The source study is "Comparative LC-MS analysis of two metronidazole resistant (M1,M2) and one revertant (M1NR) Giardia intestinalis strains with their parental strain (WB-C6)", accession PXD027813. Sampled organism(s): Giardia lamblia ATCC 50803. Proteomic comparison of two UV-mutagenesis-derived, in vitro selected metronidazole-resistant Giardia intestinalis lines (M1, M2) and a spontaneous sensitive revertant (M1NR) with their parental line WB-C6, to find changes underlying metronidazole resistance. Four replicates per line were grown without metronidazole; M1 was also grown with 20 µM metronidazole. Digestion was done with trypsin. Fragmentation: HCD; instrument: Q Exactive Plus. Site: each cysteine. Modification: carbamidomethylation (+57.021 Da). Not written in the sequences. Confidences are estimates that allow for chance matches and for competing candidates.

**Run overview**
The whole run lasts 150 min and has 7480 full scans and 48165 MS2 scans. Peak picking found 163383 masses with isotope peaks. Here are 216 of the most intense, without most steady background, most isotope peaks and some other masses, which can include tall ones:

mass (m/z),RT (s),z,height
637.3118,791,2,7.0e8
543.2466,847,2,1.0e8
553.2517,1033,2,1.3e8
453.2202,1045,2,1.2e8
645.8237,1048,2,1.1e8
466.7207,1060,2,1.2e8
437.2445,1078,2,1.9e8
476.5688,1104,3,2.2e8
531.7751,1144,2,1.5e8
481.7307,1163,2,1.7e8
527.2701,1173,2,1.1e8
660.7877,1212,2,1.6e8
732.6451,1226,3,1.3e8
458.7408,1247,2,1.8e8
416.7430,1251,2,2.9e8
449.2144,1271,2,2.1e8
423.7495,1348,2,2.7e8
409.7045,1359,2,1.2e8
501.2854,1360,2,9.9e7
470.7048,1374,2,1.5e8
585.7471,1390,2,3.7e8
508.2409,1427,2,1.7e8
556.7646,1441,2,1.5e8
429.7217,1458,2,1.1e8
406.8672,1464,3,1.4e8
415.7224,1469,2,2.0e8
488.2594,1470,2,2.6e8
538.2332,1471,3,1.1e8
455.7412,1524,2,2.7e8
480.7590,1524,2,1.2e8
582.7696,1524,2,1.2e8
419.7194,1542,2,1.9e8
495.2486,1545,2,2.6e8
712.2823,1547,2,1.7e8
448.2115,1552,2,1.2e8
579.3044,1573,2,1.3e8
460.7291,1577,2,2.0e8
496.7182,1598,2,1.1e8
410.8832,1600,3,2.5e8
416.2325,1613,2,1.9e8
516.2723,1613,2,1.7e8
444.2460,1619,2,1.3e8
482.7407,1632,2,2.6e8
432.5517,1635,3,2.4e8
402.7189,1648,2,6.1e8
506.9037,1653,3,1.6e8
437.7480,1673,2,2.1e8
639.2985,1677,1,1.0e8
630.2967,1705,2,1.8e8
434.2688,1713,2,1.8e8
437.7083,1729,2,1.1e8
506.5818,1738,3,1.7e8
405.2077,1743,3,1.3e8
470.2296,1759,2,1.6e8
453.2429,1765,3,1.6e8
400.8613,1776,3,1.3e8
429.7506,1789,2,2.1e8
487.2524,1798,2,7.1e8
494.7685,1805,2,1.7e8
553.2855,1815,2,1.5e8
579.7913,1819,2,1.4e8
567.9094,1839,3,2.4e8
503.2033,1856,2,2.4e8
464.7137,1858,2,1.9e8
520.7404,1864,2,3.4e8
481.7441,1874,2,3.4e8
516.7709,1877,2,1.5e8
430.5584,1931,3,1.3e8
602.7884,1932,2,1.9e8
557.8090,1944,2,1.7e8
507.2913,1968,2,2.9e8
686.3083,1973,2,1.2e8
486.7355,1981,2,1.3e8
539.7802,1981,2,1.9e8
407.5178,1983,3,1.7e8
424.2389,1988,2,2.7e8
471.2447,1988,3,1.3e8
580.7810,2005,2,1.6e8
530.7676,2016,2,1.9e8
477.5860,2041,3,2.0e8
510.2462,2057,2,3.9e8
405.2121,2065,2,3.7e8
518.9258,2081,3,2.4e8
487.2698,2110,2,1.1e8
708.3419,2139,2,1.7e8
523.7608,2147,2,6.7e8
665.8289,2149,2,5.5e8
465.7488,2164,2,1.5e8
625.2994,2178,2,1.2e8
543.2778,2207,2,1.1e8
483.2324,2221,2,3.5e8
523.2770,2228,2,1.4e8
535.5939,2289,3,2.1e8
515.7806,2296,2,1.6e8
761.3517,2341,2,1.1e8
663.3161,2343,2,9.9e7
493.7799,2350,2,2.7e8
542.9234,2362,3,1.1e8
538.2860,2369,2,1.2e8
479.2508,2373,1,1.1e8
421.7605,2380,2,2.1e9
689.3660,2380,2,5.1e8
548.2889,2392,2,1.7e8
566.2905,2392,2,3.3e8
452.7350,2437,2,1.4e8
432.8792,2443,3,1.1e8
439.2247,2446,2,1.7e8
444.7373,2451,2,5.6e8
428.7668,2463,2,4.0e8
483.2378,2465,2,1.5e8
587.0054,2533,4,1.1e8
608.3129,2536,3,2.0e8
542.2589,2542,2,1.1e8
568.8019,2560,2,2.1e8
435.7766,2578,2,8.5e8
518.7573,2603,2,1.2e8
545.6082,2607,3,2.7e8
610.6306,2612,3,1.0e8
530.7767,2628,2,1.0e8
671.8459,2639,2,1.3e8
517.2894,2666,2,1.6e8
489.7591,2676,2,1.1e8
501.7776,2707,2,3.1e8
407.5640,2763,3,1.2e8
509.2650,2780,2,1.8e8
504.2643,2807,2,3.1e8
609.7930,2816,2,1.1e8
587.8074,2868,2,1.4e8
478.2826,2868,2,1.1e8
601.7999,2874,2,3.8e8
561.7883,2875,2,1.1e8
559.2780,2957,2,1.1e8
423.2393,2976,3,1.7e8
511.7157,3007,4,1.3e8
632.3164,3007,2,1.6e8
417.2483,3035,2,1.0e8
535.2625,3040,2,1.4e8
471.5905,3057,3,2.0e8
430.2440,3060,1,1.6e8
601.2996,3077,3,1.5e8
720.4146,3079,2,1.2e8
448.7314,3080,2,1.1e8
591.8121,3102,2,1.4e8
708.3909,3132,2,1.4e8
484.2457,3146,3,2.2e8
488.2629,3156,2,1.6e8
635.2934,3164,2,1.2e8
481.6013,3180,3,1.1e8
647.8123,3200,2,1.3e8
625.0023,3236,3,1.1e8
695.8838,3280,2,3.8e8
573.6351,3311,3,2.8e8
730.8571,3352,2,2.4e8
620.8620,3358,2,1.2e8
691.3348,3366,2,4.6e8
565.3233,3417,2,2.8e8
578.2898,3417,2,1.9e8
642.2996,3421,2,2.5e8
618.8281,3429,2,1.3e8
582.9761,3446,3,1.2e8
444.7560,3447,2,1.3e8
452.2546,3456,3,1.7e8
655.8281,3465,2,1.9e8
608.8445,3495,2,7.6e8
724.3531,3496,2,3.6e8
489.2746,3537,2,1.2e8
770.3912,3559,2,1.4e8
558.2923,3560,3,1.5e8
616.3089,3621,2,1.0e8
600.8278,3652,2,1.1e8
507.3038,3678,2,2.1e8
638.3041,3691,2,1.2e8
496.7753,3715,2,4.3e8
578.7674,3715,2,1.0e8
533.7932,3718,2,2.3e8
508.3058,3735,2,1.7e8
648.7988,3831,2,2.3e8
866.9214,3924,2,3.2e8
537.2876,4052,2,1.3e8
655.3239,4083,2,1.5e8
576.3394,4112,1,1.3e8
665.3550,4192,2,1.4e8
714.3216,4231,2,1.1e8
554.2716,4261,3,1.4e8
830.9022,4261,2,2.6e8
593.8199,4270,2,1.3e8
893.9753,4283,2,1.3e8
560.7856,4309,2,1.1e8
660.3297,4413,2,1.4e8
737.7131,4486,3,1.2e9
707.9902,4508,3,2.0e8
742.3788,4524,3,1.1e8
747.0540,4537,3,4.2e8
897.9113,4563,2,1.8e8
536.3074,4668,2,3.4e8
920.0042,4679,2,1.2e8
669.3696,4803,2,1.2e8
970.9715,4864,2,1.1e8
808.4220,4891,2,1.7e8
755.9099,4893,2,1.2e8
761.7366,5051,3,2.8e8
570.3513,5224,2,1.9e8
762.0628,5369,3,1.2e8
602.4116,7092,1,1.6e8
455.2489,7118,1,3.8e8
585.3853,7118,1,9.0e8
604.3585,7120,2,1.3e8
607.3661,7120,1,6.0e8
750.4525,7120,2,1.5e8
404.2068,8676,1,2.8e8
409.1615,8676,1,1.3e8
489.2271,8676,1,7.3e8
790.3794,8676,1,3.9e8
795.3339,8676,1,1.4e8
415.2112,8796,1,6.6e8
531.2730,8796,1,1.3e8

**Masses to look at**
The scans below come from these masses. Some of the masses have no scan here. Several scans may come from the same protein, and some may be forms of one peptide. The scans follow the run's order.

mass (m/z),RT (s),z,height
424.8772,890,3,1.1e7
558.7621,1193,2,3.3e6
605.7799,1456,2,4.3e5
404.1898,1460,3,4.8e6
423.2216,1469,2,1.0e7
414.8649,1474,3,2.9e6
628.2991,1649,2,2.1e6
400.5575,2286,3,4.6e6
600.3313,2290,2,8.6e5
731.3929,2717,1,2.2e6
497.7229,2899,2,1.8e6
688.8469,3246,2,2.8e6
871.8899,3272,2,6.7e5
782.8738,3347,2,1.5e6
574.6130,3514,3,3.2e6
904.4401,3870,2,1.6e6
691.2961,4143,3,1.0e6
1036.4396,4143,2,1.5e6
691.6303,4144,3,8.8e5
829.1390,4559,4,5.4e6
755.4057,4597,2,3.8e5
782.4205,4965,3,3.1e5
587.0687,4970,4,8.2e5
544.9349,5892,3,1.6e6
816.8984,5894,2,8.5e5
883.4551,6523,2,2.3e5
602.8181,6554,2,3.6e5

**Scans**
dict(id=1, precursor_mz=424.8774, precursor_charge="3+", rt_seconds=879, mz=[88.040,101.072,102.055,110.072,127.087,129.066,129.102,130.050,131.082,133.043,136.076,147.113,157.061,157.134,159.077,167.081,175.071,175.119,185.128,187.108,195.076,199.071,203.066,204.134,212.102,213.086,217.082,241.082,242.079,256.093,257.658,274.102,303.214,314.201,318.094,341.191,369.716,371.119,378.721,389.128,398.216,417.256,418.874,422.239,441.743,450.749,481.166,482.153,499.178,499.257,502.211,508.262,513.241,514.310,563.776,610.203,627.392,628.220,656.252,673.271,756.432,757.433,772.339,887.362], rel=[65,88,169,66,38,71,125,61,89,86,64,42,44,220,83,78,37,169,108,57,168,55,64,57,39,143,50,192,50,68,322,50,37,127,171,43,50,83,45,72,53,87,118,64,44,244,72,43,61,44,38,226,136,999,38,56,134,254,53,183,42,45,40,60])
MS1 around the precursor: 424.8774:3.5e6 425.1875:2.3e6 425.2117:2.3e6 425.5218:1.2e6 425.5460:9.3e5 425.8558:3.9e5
What each peak is:
88.040: imm. D
101.072: a1
102.055: imm. E
175.119: y1
199.071: SE-H2O internal
212.102: PN internal
217.082: SE internal
241.082: b2-NH3
256.093: GSE-H2O internal
257.658: y4++
274.102: GSE internal
303.214: y2
314.201: y5++
369.716: y6-H2O++
378.721: y6++
389.128: EDGS internal
417.256: y3
418.874: p-H2O+++
422.239: y7++
441.743: y8-H2O++
450.749: y8++
499.178: b5-H2O
499.257: y9-H2O++
508.262: y9++
514.310: y4
563.776: y10-H2O++
627.392: y5
628.220: b6-H2O
756.432: y6
Hits:
1) QEDGSELPNKR, 0.99
Protein: asparagine--tRNA ligase (GL50803_0014375, A8BTB7)

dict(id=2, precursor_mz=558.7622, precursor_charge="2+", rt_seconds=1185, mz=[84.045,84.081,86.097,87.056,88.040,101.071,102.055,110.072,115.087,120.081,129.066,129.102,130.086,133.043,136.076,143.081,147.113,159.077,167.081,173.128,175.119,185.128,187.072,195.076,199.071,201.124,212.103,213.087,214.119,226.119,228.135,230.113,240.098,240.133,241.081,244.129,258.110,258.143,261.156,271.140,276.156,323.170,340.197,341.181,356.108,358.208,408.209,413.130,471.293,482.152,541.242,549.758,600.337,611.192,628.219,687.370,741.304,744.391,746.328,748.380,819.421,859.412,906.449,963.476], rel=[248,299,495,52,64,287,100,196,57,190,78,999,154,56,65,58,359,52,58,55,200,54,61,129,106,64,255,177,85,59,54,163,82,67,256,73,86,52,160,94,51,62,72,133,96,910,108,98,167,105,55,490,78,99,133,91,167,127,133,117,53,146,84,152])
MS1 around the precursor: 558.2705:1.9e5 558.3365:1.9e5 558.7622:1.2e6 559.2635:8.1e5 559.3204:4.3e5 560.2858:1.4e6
Compared with scan 1, the neutral mass is about 156.10 Da lighter. Moved by the same mass: scan 1's y2 to 147.113 (y1 here), y3 to 261.156 (y2 here), y4 to 358.208 (y3 here), y5 to 471.293 (y4 here), y6 to 600.337 (y5 here).
What each peak is:
84.045: imm. E-H2O
84.081: imm. K-NH3
86.097: imm. L/I
87.056: imm. N
88.040: imm. D
101.071: a1
102.055: imm. E
129.102: y1-H2O
130.086: y1-NH3
147.113: y1
212.103: PN internal
230.113: a2
240.098: b2-H2O
241.081: b2-NH3
244.129: y2-NH3
258.110: b2
261.156: y2
340.197: y3-H2O
341.181: y3-NH3
356.108: b3-NH3
358.208: y3
413.130: b4-NH3
471.293: y4
549.758: p-H2O++
600.337: y5
628.219: b6-H2O
687.370: y6
741.304: b7-H2O
744.391: y7
859.412: y8
Hits:
1) QEDGSELPNK, 0.99
Protein: asparagine--tRNA ligase (GL50803_0014375, A8BTB7)

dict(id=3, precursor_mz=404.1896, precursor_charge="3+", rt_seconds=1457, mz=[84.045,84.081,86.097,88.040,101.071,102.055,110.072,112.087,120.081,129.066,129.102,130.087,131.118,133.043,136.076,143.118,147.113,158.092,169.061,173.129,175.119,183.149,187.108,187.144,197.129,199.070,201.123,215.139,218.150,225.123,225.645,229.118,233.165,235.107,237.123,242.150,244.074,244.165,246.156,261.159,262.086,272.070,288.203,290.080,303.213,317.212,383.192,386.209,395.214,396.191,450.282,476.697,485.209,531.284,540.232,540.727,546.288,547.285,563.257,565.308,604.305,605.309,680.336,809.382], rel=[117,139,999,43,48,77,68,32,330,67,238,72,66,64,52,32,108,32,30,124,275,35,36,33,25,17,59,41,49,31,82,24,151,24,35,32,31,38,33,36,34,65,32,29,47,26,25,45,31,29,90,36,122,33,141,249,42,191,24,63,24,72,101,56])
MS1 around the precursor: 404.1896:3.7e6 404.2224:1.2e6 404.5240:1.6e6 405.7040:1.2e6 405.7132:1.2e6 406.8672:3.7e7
What each peak is:
84.045: imm. E-H2O
84.081: imm. K-NH3
86.097: imm. L/I
88.040: imm. D
101.071: imm. Q
102.055: imm. E
112.087: imm. R-NH3
120.081: imm. F
133.043: imm. C(cam)
158.092: y1-NH3
175.119: y1
225.123: b2-NH3
225.645: y3++
242.150: b2
262.086: CE-CO internal
272.070: CE-H2O internal
290.080: CE internal
303.213: y2
396.191: y6-H2O++
450.282: y3
476.697: y7-NH3++
485.209: y7++
540.232: y8-H2O++
540.727: y8-NH3++
565.308: y4
680.336: y5
809.382: y6
Hits:
1) IQCEDDFKR, 0.99
Protein: non-specific serine/threonine protein kinase (GL50803_0016034, A8BHW1)

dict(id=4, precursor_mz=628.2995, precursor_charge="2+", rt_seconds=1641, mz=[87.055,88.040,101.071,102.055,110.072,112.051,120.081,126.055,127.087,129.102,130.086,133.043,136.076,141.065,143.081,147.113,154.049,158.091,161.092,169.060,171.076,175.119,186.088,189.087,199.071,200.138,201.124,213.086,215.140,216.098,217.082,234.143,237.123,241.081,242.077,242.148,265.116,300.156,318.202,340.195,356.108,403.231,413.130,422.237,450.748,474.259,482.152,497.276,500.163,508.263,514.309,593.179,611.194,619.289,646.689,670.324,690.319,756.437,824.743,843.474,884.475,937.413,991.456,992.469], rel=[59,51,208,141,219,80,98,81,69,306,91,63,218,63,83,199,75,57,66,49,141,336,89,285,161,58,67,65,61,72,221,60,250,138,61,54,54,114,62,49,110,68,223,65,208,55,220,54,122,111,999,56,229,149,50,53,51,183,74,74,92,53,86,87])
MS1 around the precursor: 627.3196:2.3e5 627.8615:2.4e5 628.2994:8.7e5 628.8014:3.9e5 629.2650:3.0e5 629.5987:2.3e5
Compared with scan 1, this peptide measures about 17.03 Da lighter. The peaks in common include that scan's y1, y4, y6, y7++, y8++ and y9++.
What each peak is:
87.055: imm. N
88.040: imm. D
101.071: imm. Q
102.055: imm. E
158.091: y1-NH3
175.119: y1
189.087: SE-CO internal
199.071: SE-H2O internal
213.086: a2
217.082: SE internal
241.081: b2
340.195: PNK internal
356.108: b3
413.130: b4
422.237: y7++
450.748: y8++
482.152: b5-H2O
497.276: y4-NH3
500.163: b5
508.263: y9++
514.309: y4
611.194: b6-H2O
619.289: p-H2O++
756.437: y6
843.474: y7
Hits:
1) (-17.03)-QEDGSELPNKR, 0.99
Protein: asparagine--tRNA ligase (GL50803_0014375, A8BTB7)

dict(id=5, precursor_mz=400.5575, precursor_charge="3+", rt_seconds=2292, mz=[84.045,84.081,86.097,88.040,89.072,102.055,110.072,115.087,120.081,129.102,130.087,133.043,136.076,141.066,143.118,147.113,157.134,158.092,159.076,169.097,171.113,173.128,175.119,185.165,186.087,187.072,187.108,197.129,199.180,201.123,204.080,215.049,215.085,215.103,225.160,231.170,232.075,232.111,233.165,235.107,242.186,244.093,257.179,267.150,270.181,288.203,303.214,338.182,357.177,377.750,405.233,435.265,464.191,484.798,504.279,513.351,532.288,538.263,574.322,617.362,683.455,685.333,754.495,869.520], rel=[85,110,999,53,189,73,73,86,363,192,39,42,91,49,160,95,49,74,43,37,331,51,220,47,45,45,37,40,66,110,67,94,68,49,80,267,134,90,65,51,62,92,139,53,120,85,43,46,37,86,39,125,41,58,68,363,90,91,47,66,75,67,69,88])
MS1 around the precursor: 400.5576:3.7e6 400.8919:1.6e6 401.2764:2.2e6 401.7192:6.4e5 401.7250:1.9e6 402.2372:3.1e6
What each peak is:
84.081: imm. K-NH3
86.097: imm. L/I
88.040: imm. D
133.043: imm. C(cam)
158.092: y1-NH3
175.119: y1
204.080: a2
232.075: b2
244.093: DAG internal
257.179: y4++
303.214: y2
357.177: DAGL internal
377.750: y7++
435.265: y8++
484.798: y9++
513.351: y4
683.455: y6
754.495: y7
869.520: y8
Hits:
1) ACVDAGLPIKR, 0.99
Protein: asparagine--tRNA ligase (GL50803_0014375, A8BTB7)

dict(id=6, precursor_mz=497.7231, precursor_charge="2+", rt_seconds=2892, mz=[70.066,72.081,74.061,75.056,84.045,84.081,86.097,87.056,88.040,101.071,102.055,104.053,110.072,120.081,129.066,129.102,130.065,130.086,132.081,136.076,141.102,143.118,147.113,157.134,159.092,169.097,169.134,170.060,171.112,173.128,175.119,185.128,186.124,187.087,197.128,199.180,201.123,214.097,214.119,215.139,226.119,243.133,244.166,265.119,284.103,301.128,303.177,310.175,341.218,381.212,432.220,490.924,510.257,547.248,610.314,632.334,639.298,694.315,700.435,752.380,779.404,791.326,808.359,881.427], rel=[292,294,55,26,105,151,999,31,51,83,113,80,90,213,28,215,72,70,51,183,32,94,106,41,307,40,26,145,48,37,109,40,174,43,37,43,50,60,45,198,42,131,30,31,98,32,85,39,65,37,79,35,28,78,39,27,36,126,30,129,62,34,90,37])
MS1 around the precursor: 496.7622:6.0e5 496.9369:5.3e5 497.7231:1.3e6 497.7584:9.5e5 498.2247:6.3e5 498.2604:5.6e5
What each peak is:
84.045: imm. E-H2O
87.056: imm. N
88.040: imm. D
101.071: imm. Q
102.055: imm. E
120.081: imm. F
159.092: imm. W
175.119: y1
265.119: y4-H2O++
284.103: b2-NH3
301.128: b2
303.177: y2
432.220: y3
547.248: y4
694.315: y5
791.326: y6-NH3
808.359: y6
Hits:
1) WNFDEQR, 0.99
Protein: non-specific serine/threonine protein kinase (GL50803_0016034, A8BHW1)
Probable co-eluting peptide: LELEEAYK, 2+, precursor 497.76. Ions: y1 147.113, b2 243.133, y2 310.175, y3 381.212, y4 510.257, y5 639.298, y6 752.380, y7 881.427

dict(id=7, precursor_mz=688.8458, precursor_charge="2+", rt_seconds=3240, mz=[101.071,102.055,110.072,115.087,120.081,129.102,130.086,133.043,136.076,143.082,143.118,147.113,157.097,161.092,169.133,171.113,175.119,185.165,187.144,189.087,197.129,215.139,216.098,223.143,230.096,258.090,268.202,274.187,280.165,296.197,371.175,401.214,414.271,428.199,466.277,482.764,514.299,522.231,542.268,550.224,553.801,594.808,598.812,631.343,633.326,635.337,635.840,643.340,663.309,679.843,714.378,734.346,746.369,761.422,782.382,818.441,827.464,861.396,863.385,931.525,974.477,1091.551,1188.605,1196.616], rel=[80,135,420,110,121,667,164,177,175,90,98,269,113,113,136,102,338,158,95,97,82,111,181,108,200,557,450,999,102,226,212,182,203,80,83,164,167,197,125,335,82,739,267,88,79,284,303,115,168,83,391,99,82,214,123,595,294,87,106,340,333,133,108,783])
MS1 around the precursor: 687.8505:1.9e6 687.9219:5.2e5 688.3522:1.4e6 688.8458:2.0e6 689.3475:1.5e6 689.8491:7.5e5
What each peak is:
101.071: imm. Q
102.055: imm. E
110.072: imm. H
175.119: y1
401.214: y3
482.764: y8++
514.299: y4
522.231: a5
550.224: b5
633.326: y11++
643.340: y5
663.309: b6
679.843: p-H2O++
714.378: y6
734.346: b7
827.464: y7
863.385: b8
Hits:
1) (-17.03)-QTEAHLAELPER, 0.99
Protein: asparagine--tRNA ligase (GL50803_0014375, A8BTB7)

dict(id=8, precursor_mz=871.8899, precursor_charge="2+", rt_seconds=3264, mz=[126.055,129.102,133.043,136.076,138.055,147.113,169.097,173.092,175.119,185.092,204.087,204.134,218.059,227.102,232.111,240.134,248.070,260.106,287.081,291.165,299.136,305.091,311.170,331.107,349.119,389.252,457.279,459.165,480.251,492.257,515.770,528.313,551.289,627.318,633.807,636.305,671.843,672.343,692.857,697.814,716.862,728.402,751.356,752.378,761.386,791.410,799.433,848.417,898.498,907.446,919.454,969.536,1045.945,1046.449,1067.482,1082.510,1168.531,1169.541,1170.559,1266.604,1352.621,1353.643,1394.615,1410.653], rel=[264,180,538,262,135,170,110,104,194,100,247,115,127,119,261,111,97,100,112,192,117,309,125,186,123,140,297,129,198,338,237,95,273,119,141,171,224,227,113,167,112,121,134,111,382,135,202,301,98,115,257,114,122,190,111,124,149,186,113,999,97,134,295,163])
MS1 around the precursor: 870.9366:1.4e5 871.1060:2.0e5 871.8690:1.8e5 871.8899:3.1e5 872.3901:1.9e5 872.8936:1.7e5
What each peak is:
129.102: y1-H2O
133.043: imm. C(cam)
136.076: imm. Y
147.113: y1
173.092: b2
204.134: y2
287.081: CGS-H2O internal
291.165: y3
305.091: CGS internal
459.165: b5-H2O
633.807: y12++
761.386: y7
848.417: y8
919.454: y9
1082.510: y10
1169.541: y11
1266.604: y12
1353.643: y13
1410.653: y14
Hits:
1) TACGSPSYASPEMLSGK, 0.99
Protein: non-specific serine/threonine protein kinase (GL50803_0016034, A8BHW1)

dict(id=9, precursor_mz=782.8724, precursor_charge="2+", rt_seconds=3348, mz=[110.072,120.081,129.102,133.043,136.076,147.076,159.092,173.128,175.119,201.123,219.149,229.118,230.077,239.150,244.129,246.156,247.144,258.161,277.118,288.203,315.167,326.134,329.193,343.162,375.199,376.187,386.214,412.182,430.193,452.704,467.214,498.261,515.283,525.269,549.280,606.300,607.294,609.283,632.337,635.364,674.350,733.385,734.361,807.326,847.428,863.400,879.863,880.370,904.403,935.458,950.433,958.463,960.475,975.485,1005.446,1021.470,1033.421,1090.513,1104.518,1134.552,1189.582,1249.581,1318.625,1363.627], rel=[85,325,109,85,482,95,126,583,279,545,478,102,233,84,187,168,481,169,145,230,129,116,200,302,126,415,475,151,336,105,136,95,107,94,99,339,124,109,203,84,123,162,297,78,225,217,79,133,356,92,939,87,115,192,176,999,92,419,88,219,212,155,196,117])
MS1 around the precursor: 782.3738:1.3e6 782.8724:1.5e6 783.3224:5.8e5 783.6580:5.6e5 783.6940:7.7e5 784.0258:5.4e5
What each peak is:
136.076: imm. Y
173.128: a2
175.119: y1
201.123: b2
229.118: DL internal
230.077: ND internal
315.167: b3
329.193: y3
343.162: LND internal
386.214: y4
412.182: b4-H2O
430.193: b4
525.269: b5-H2O
549.280: y5
606.300: y6
734.361: y7
863.400: y8
950.433: y9
1021.470: y10
1134.552: y11
1249.581: y12
1363.627: y13
Hits:
1) SLNDLASEQGYGPGR at M+1, 0.99
Protein: non-specific serine/threonine protein kinase (GL50803_0016034, A8BHW1)

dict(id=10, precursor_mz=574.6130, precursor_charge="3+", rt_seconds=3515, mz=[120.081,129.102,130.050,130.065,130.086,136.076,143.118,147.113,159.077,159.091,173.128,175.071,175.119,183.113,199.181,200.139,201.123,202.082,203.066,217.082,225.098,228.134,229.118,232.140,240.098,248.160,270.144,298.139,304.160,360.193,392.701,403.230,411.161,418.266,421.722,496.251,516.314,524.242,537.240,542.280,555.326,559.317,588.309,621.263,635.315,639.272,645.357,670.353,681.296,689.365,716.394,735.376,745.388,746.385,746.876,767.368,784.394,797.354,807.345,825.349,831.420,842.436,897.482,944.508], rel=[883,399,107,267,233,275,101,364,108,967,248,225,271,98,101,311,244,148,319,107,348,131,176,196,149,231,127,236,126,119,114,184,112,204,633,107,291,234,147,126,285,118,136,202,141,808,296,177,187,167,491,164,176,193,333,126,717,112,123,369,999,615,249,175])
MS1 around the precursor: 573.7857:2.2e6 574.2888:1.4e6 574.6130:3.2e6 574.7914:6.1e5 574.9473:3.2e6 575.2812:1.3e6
What each peak is:
129.102: y1-H2O
130.086: y1-NH3
147.113: y1
159.091: imm. W
201.123: y4-NH3++
225.098: b2
248.160: y2
392.701: y7++
411.161: b4
418.266: y4
496.251: a5
524.242: b5
542.280: y9++
555.326: y5
621.263: b6-H2O
639.272: b6
670.353: y6
681.296: b12++
767.368: y7-NH3
784.394: y7
797.354: a7
807.345: b7-H2O
825.349: b7
897.482: y8
Hits:
1) HSEGIDWLNDHGITK, 0.99
Protein: asparagine--tRNA ligase (GL50803_0014375, A8BTB7)
Probable co-eluting peptide: DSLDAELVER, 2+, precursor 573.79. Ions: y1 175.119, b2 203.066, y2 304.160, y3 403.230, y4 516.314, y5 645.357, y6 716.394, y7 831.420, y8 944.508

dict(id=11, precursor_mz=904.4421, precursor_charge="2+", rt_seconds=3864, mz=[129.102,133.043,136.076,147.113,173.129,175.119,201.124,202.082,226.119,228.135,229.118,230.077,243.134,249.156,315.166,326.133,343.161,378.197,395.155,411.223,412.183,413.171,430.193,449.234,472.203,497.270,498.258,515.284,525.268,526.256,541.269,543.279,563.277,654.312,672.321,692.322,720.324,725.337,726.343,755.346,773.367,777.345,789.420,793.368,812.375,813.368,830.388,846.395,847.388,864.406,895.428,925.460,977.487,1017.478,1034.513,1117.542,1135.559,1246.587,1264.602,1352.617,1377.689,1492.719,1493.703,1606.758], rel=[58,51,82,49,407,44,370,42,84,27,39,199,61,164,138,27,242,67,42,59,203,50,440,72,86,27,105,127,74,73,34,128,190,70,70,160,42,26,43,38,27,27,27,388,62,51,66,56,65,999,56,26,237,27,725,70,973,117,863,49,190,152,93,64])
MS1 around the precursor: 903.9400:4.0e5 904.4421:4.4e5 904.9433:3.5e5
What each peak is:
136.076: imm. Y
173.129: a2
175.119: y1
201.124: b2
202.082: ND-CO internal
228.135: LN internal
229.118: DL internal
230.077: ND internal
315.166: b3
343.161: LND internal
412.183: b4-H2O
413.171: b4-NH3
430.193: b4
515.284: a5
525.268: b5-H2O
526.256: b5-NH3
543.279: b5
773.367: b15++
812.375: b8-H2O
813.368: b8-NH3
830.388: b8
895.428: p-NH3++
977.487: y9
1246.587: y12-H2O
1264.602: y12
1377.689: y13
1492.719: y14
1606.758: y15
Hits:
1) SLNDLASEQGYGPGRSR at M+1, 0.90
Protein: non-specific serine/threonine protein kinase (GL50803_0016034, A8BHW1)

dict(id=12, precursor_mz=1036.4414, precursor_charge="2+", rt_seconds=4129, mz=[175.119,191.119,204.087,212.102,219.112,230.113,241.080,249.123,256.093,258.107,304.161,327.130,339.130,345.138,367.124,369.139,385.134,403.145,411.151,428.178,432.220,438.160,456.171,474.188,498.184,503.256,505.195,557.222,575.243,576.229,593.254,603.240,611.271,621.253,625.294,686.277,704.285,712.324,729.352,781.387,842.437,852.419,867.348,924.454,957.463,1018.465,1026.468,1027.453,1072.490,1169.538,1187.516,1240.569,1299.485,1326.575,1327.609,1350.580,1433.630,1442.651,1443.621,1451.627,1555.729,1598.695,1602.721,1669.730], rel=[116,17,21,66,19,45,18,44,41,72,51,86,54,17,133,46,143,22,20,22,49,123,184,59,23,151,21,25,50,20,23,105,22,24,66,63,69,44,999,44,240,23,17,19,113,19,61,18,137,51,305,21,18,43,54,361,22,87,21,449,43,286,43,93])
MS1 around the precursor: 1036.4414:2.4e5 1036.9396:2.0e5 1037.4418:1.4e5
What each peak is:
175.119: y1
191.119: AF-CO internal
212.102: GTA-H2O internal
219.112: AF internal
230.113: GTA internal
249.123: FT internal
258.107: QE internal
304.161: y2
345.138: DGTA internal
385.134: b4-H2O
403.145: b4
432.220: y3
456.171: b5-H2O
474.188: b5
503.256: y4
593.254: a6
603.240: b6-H2O
621.253: b6
704.285: b7-H2O
712.324: y6-NH3
729.352: y6
842.437: y7
867.348: b8-H2O
957.463: y8
1072.490: y9
1187.516: y10
1350.580: y11
1451.627: y12
1598.695: y13
1669.730: y14
Hits:
1) EDGTAFTYDDDIPEAQER, 0.99
Protein: asparagine--tRNA ligase (GL50803_0014375, A8BTB7)

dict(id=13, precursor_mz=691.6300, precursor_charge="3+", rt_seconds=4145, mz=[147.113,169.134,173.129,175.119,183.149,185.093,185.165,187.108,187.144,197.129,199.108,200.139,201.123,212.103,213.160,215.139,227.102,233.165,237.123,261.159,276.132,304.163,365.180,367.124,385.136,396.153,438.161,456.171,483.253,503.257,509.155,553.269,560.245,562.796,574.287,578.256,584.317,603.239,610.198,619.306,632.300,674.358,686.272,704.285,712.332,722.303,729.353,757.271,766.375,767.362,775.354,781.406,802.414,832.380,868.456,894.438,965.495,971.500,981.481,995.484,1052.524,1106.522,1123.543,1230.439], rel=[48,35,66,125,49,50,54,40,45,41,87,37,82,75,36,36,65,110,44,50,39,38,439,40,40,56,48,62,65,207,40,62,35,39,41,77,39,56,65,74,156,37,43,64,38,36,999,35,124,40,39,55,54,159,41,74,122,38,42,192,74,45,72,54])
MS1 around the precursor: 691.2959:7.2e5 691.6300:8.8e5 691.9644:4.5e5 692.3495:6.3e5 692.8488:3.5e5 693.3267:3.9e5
What each peak is:
175.119: y1
199.108: PE-CO internal
227.102: PE internal
304.163: y2
365.180: y6++
385.136: b4-H2O
456.171: b5-H2O
503.257: y4
509.155: YDDD internal
603.239: b6-H2O
632.300: y5
704.285: b7-H2O
712.332: y6-NH3
722.303: b7
729.353: y6
1230.439: b11
Hits:
1) EDGTAFTYDDDIPEAQER at M+1, 0.90
Protein: asparagine--tRNA ligase (GL50803_0014375, A8BTB7)

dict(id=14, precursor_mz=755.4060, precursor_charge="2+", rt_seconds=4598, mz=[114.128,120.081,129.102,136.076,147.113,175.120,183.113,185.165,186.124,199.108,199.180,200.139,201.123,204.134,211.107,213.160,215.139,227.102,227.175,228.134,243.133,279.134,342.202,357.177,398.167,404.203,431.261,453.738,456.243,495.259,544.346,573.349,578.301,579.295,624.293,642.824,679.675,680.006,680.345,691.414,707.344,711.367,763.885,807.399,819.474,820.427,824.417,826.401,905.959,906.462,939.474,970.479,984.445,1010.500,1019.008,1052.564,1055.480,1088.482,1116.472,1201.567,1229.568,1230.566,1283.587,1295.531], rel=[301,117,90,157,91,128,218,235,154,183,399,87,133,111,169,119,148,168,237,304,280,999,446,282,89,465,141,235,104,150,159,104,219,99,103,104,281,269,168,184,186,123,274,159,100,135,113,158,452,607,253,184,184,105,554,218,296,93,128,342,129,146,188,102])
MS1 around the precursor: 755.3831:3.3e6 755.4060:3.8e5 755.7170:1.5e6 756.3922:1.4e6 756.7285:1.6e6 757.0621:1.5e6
What each peak is:
129.102: y1-H2O
136.076: imm. Y
147.113: y1
215.139: a2
243.133: b2
357.177: b3
456.243: b4
711.367: y6
826.401: y7
939.474: y8
1052.564: y9
Hits:
1) LENVLLDSSYNIK at M+2, 0.90
Protein: non-specific serine/threonine protein kinase (GL50803_0016034, A8BHW1)

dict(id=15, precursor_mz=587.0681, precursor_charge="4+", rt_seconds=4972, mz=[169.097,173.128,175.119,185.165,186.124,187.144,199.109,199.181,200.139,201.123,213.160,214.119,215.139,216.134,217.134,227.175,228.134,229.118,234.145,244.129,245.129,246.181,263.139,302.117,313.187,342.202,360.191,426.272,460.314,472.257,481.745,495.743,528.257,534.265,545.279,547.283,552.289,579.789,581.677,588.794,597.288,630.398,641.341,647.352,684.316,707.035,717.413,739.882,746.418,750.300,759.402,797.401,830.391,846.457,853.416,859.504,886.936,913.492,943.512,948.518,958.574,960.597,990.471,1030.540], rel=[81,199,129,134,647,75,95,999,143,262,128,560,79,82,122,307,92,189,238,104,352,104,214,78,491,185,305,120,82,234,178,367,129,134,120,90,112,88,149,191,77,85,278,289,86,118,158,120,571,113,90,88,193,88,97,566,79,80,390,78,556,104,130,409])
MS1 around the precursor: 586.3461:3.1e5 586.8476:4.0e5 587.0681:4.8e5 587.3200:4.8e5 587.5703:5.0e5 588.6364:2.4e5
What each peak is:
199.181: a2
216.134: y2-H2O
227.175: b2
234.145: y2
244.129: SGV internal
342.202: DLI internal
460.314: y4
472.257: y9++
597.288: PEAADL internal
707.035: y20+++
717.413: y7
739.882: y14++
846.457: y8
943.512: y9
1030.540: y10
Hits:
1) IISGVFHIPDHVSPEAADLISK, 0.90
Protein: non-specific serine/threonine protein kinase (GL50803_0016034, A8BHW1)

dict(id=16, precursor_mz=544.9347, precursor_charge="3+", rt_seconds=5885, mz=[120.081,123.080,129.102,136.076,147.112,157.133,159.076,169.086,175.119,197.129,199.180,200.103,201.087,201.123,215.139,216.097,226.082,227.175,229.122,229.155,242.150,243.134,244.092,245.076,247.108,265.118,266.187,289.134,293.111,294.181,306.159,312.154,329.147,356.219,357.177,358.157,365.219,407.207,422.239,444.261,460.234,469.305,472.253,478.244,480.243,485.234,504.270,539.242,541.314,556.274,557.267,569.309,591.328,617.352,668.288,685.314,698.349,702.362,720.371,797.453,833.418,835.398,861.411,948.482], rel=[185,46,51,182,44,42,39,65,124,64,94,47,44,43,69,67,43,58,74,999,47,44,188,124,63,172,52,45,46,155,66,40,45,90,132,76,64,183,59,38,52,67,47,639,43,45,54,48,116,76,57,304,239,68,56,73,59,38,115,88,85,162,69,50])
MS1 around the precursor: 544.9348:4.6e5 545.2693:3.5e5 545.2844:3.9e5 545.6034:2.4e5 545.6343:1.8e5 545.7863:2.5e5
What each peak is:
175.119: y1
216.097: a2
226.082: b2-H2O
244.092: b2
289.134: y2-NH3
306.159: y2
329.147: QAE internal
357.177: b3
407.207: y3
460.234: y4-H2O
478.244: y4
485.234: b4
539.242: b5-NH3
556.274: b5
591.328: y5
668.288: b6-NH3
685.314: b6
702.362: y6-H2O
720.371: y6
835.398: y7
948.482: y8
Hits:
1) NEIQAELDEIATMR, 0.99
Protein: asparagine--tRNA ligase (GL50803_0014375, A8BTB7)

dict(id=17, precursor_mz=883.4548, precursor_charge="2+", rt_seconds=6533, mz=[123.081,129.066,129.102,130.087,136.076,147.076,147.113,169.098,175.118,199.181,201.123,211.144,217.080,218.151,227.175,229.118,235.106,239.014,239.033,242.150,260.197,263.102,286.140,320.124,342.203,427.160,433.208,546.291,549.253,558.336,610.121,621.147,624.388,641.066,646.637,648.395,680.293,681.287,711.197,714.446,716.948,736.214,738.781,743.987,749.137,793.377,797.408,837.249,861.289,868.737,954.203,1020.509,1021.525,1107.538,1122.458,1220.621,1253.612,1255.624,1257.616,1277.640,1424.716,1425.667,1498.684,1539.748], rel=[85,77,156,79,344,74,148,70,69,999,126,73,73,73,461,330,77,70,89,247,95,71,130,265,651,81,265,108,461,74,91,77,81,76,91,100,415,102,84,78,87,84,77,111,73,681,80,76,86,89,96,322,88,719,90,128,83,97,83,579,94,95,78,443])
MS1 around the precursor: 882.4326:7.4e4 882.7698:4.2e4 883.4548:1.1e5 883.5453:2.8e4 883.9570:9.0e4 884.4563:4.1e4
What each peak is:
129.102: y1-H2O
130.087: y1-NH3
147.113: y1
199.181: a2
201.123: y2-NH3
218.151: y2
227.175: b2
229.118: ID internal
235.106: DF-CO internal
263.102: DF internal
320.124: DFG internal
342.203: b3
433.208: IDFG internal
546.291: b5
549.253: y5
680.293: y6
793.377: y7
1020.509: y9
1107.538: y10
1220.621: y11
1277.640: y12
1424.716: y13
1539.748: y14
Hits:
1) LIDFGLSNILMSDEAK, 0.99
Protein: non-specific serine/threonine protein kinase (GL50803_0016034, A8BHW1)

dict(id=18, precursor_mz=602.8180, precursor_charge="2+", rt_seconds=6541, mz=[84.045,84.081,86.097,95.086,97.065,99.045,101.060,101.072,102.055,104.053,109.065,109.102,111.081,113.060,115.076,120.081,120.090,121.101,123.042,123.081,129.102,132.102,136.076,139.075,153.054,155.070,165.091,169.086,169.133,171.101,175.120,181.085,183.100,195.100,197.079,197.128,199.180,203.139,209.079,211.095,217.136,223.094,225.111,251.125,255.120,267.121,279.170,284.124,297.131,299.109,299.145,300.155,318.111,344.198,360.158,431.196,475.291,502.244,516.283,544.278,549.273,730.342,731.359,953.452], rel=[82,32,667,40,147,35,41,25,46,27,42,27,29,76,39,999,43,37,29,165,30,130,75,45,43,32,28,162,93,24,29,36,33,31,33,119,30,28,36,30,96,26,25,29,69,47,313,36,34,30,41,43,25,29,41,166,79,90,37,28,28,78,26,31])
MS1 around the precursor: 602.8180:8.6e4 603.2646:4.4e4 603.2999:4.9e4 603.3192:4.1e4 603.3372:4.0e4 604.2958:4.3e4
What each peak is:
84.045: imm. E-H2O
86.097: imm. L/I
102.055: imm. E
104.053: imm. M
120.081: imm. F
132.102: y1
169.133: PV-CO internal
197.128: PV internal
217.136: a2
279.170: y2
284.124: GEP internal
300.155: IDA internal
344.198: PVF internal
360.158: b3
431.196: b4
475.291: y4
516.283: a5
544.278: b5
730.342: b7
Hits:
1) MIDAIGEPVFL, 0.99
Protein: asparagine--tRNA ligase (GL50803_0014375, A8BTB7)

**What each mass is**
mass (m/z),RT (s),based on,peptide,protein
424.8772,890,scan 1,QEDGSELPNKR,asparagine--tRNA ligase (A8BTB7)
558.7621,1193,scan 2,QEDGSELPNK,asparagine--tRNA ligase (A8BTB7)
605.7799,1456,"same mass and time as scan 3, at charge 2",IQCEDDFKR,non-specific serine/threonine protein kinase (A8BHW1)
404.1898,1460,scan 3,IQCEDDFKR,non-specific serine/threonine protein kinase (A8BHW1)
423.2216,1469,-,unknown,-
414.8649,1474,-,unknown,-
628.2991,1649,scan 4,(-17.03)-QEDGSELPNKR,asparagine--tRNA ligase (A8BTB7)
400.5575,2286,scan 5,ACVDAGLPIKR,asparagine--tRNA ligase (A8BTB7)
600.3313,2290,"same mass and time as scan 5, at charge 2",ACVDAGLPIKR,asparagine--tRNA ligase (A8BTB7)
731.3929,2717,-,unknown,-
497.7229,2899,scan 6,WNFDEQR,non-specific serine/threonine protein kinase (A8BHW1)
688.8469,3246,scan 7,(-17.03)-QTEAHLAELPER,asparagine--tRNA ligase (A8BTB7)
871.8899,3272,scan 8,TACGSPSYASPEMLSGK,non-specific serine/threonine protein kinase (A8BHW1)
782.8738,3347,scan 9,SLNDLASEQGYGPGR at M+1,non-specific serine/threonine protein kinase (A8BHW1)
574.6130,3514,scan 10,HSEGIDWLNDHGITK,asparagine--tRNA ligase (A8BTB7)
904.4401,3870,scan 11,SLNDLASEQGYGPGRSR at M+1,non-specific serine/threonine protein kinase (A8BHW1)
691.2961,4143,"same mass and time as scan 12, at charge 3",EDGTAFTYDDDIPEAQER,asparagine--tRNA ligase (A8BTB7)
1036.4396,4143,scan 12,EDGTAFTYDDDIPEAQER,asparagine--tRNA ligase (A8BTB7)
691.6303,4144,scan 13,EDGTAFTYDDDIPEAQER at M+1,asparagine--tRNA ligase (A8BTB7)
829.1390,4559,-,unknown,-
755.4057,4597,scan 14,LENVLLDSSYNIK at M+2,non-specific serine/threonine protein kinase (A8BHW1)
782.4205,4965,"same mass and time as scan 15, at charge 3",IISGVFHIPDHVSPEAADLISK,non-specific serine/threonine protein kinase (A8BHW1)
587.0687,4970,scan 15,IISGVFHIPDHVSPEAADLISK,non-specific serine/threonine protein kinase (A8BHW1)
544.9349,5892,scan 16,NEIQAELDEIATMR,asparagine--tRNA ligase (A8BTB7)
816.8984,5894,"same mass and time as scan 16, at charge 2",NEIQAELDEIATMR,asparagine--tRNA ligase (A8BTB7)
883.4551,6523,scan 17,LIDFGLSNILMSDEAK,non-specific serine/threonine protein kinase (A8BHW1)
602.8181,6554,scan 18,MIDAIGEPVFL,asparagine--tRNA ligase (A8BTB7)

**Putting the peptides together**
- Scans 1, 2, 4, 5, 7, 10, 12, 13, 16 and 18: 8 peptides of asparagine--tRNA ligase (GL50803_0014375, A8BTB7). These scans cover residues 28-52, 83-94, 388-420, 422-432 and 488-498 of its 548 residues.
- Scans 3, 6, 8, 9, 11, 14, 15 and 17: 8 peptides of non-specific serine/threonine protein kinase (GL50803_0016034, A8BHW1). These scans cover residues 57-65, 147-175, 178-194, 232-253, 345-351 and 413-429 of its 432 residues.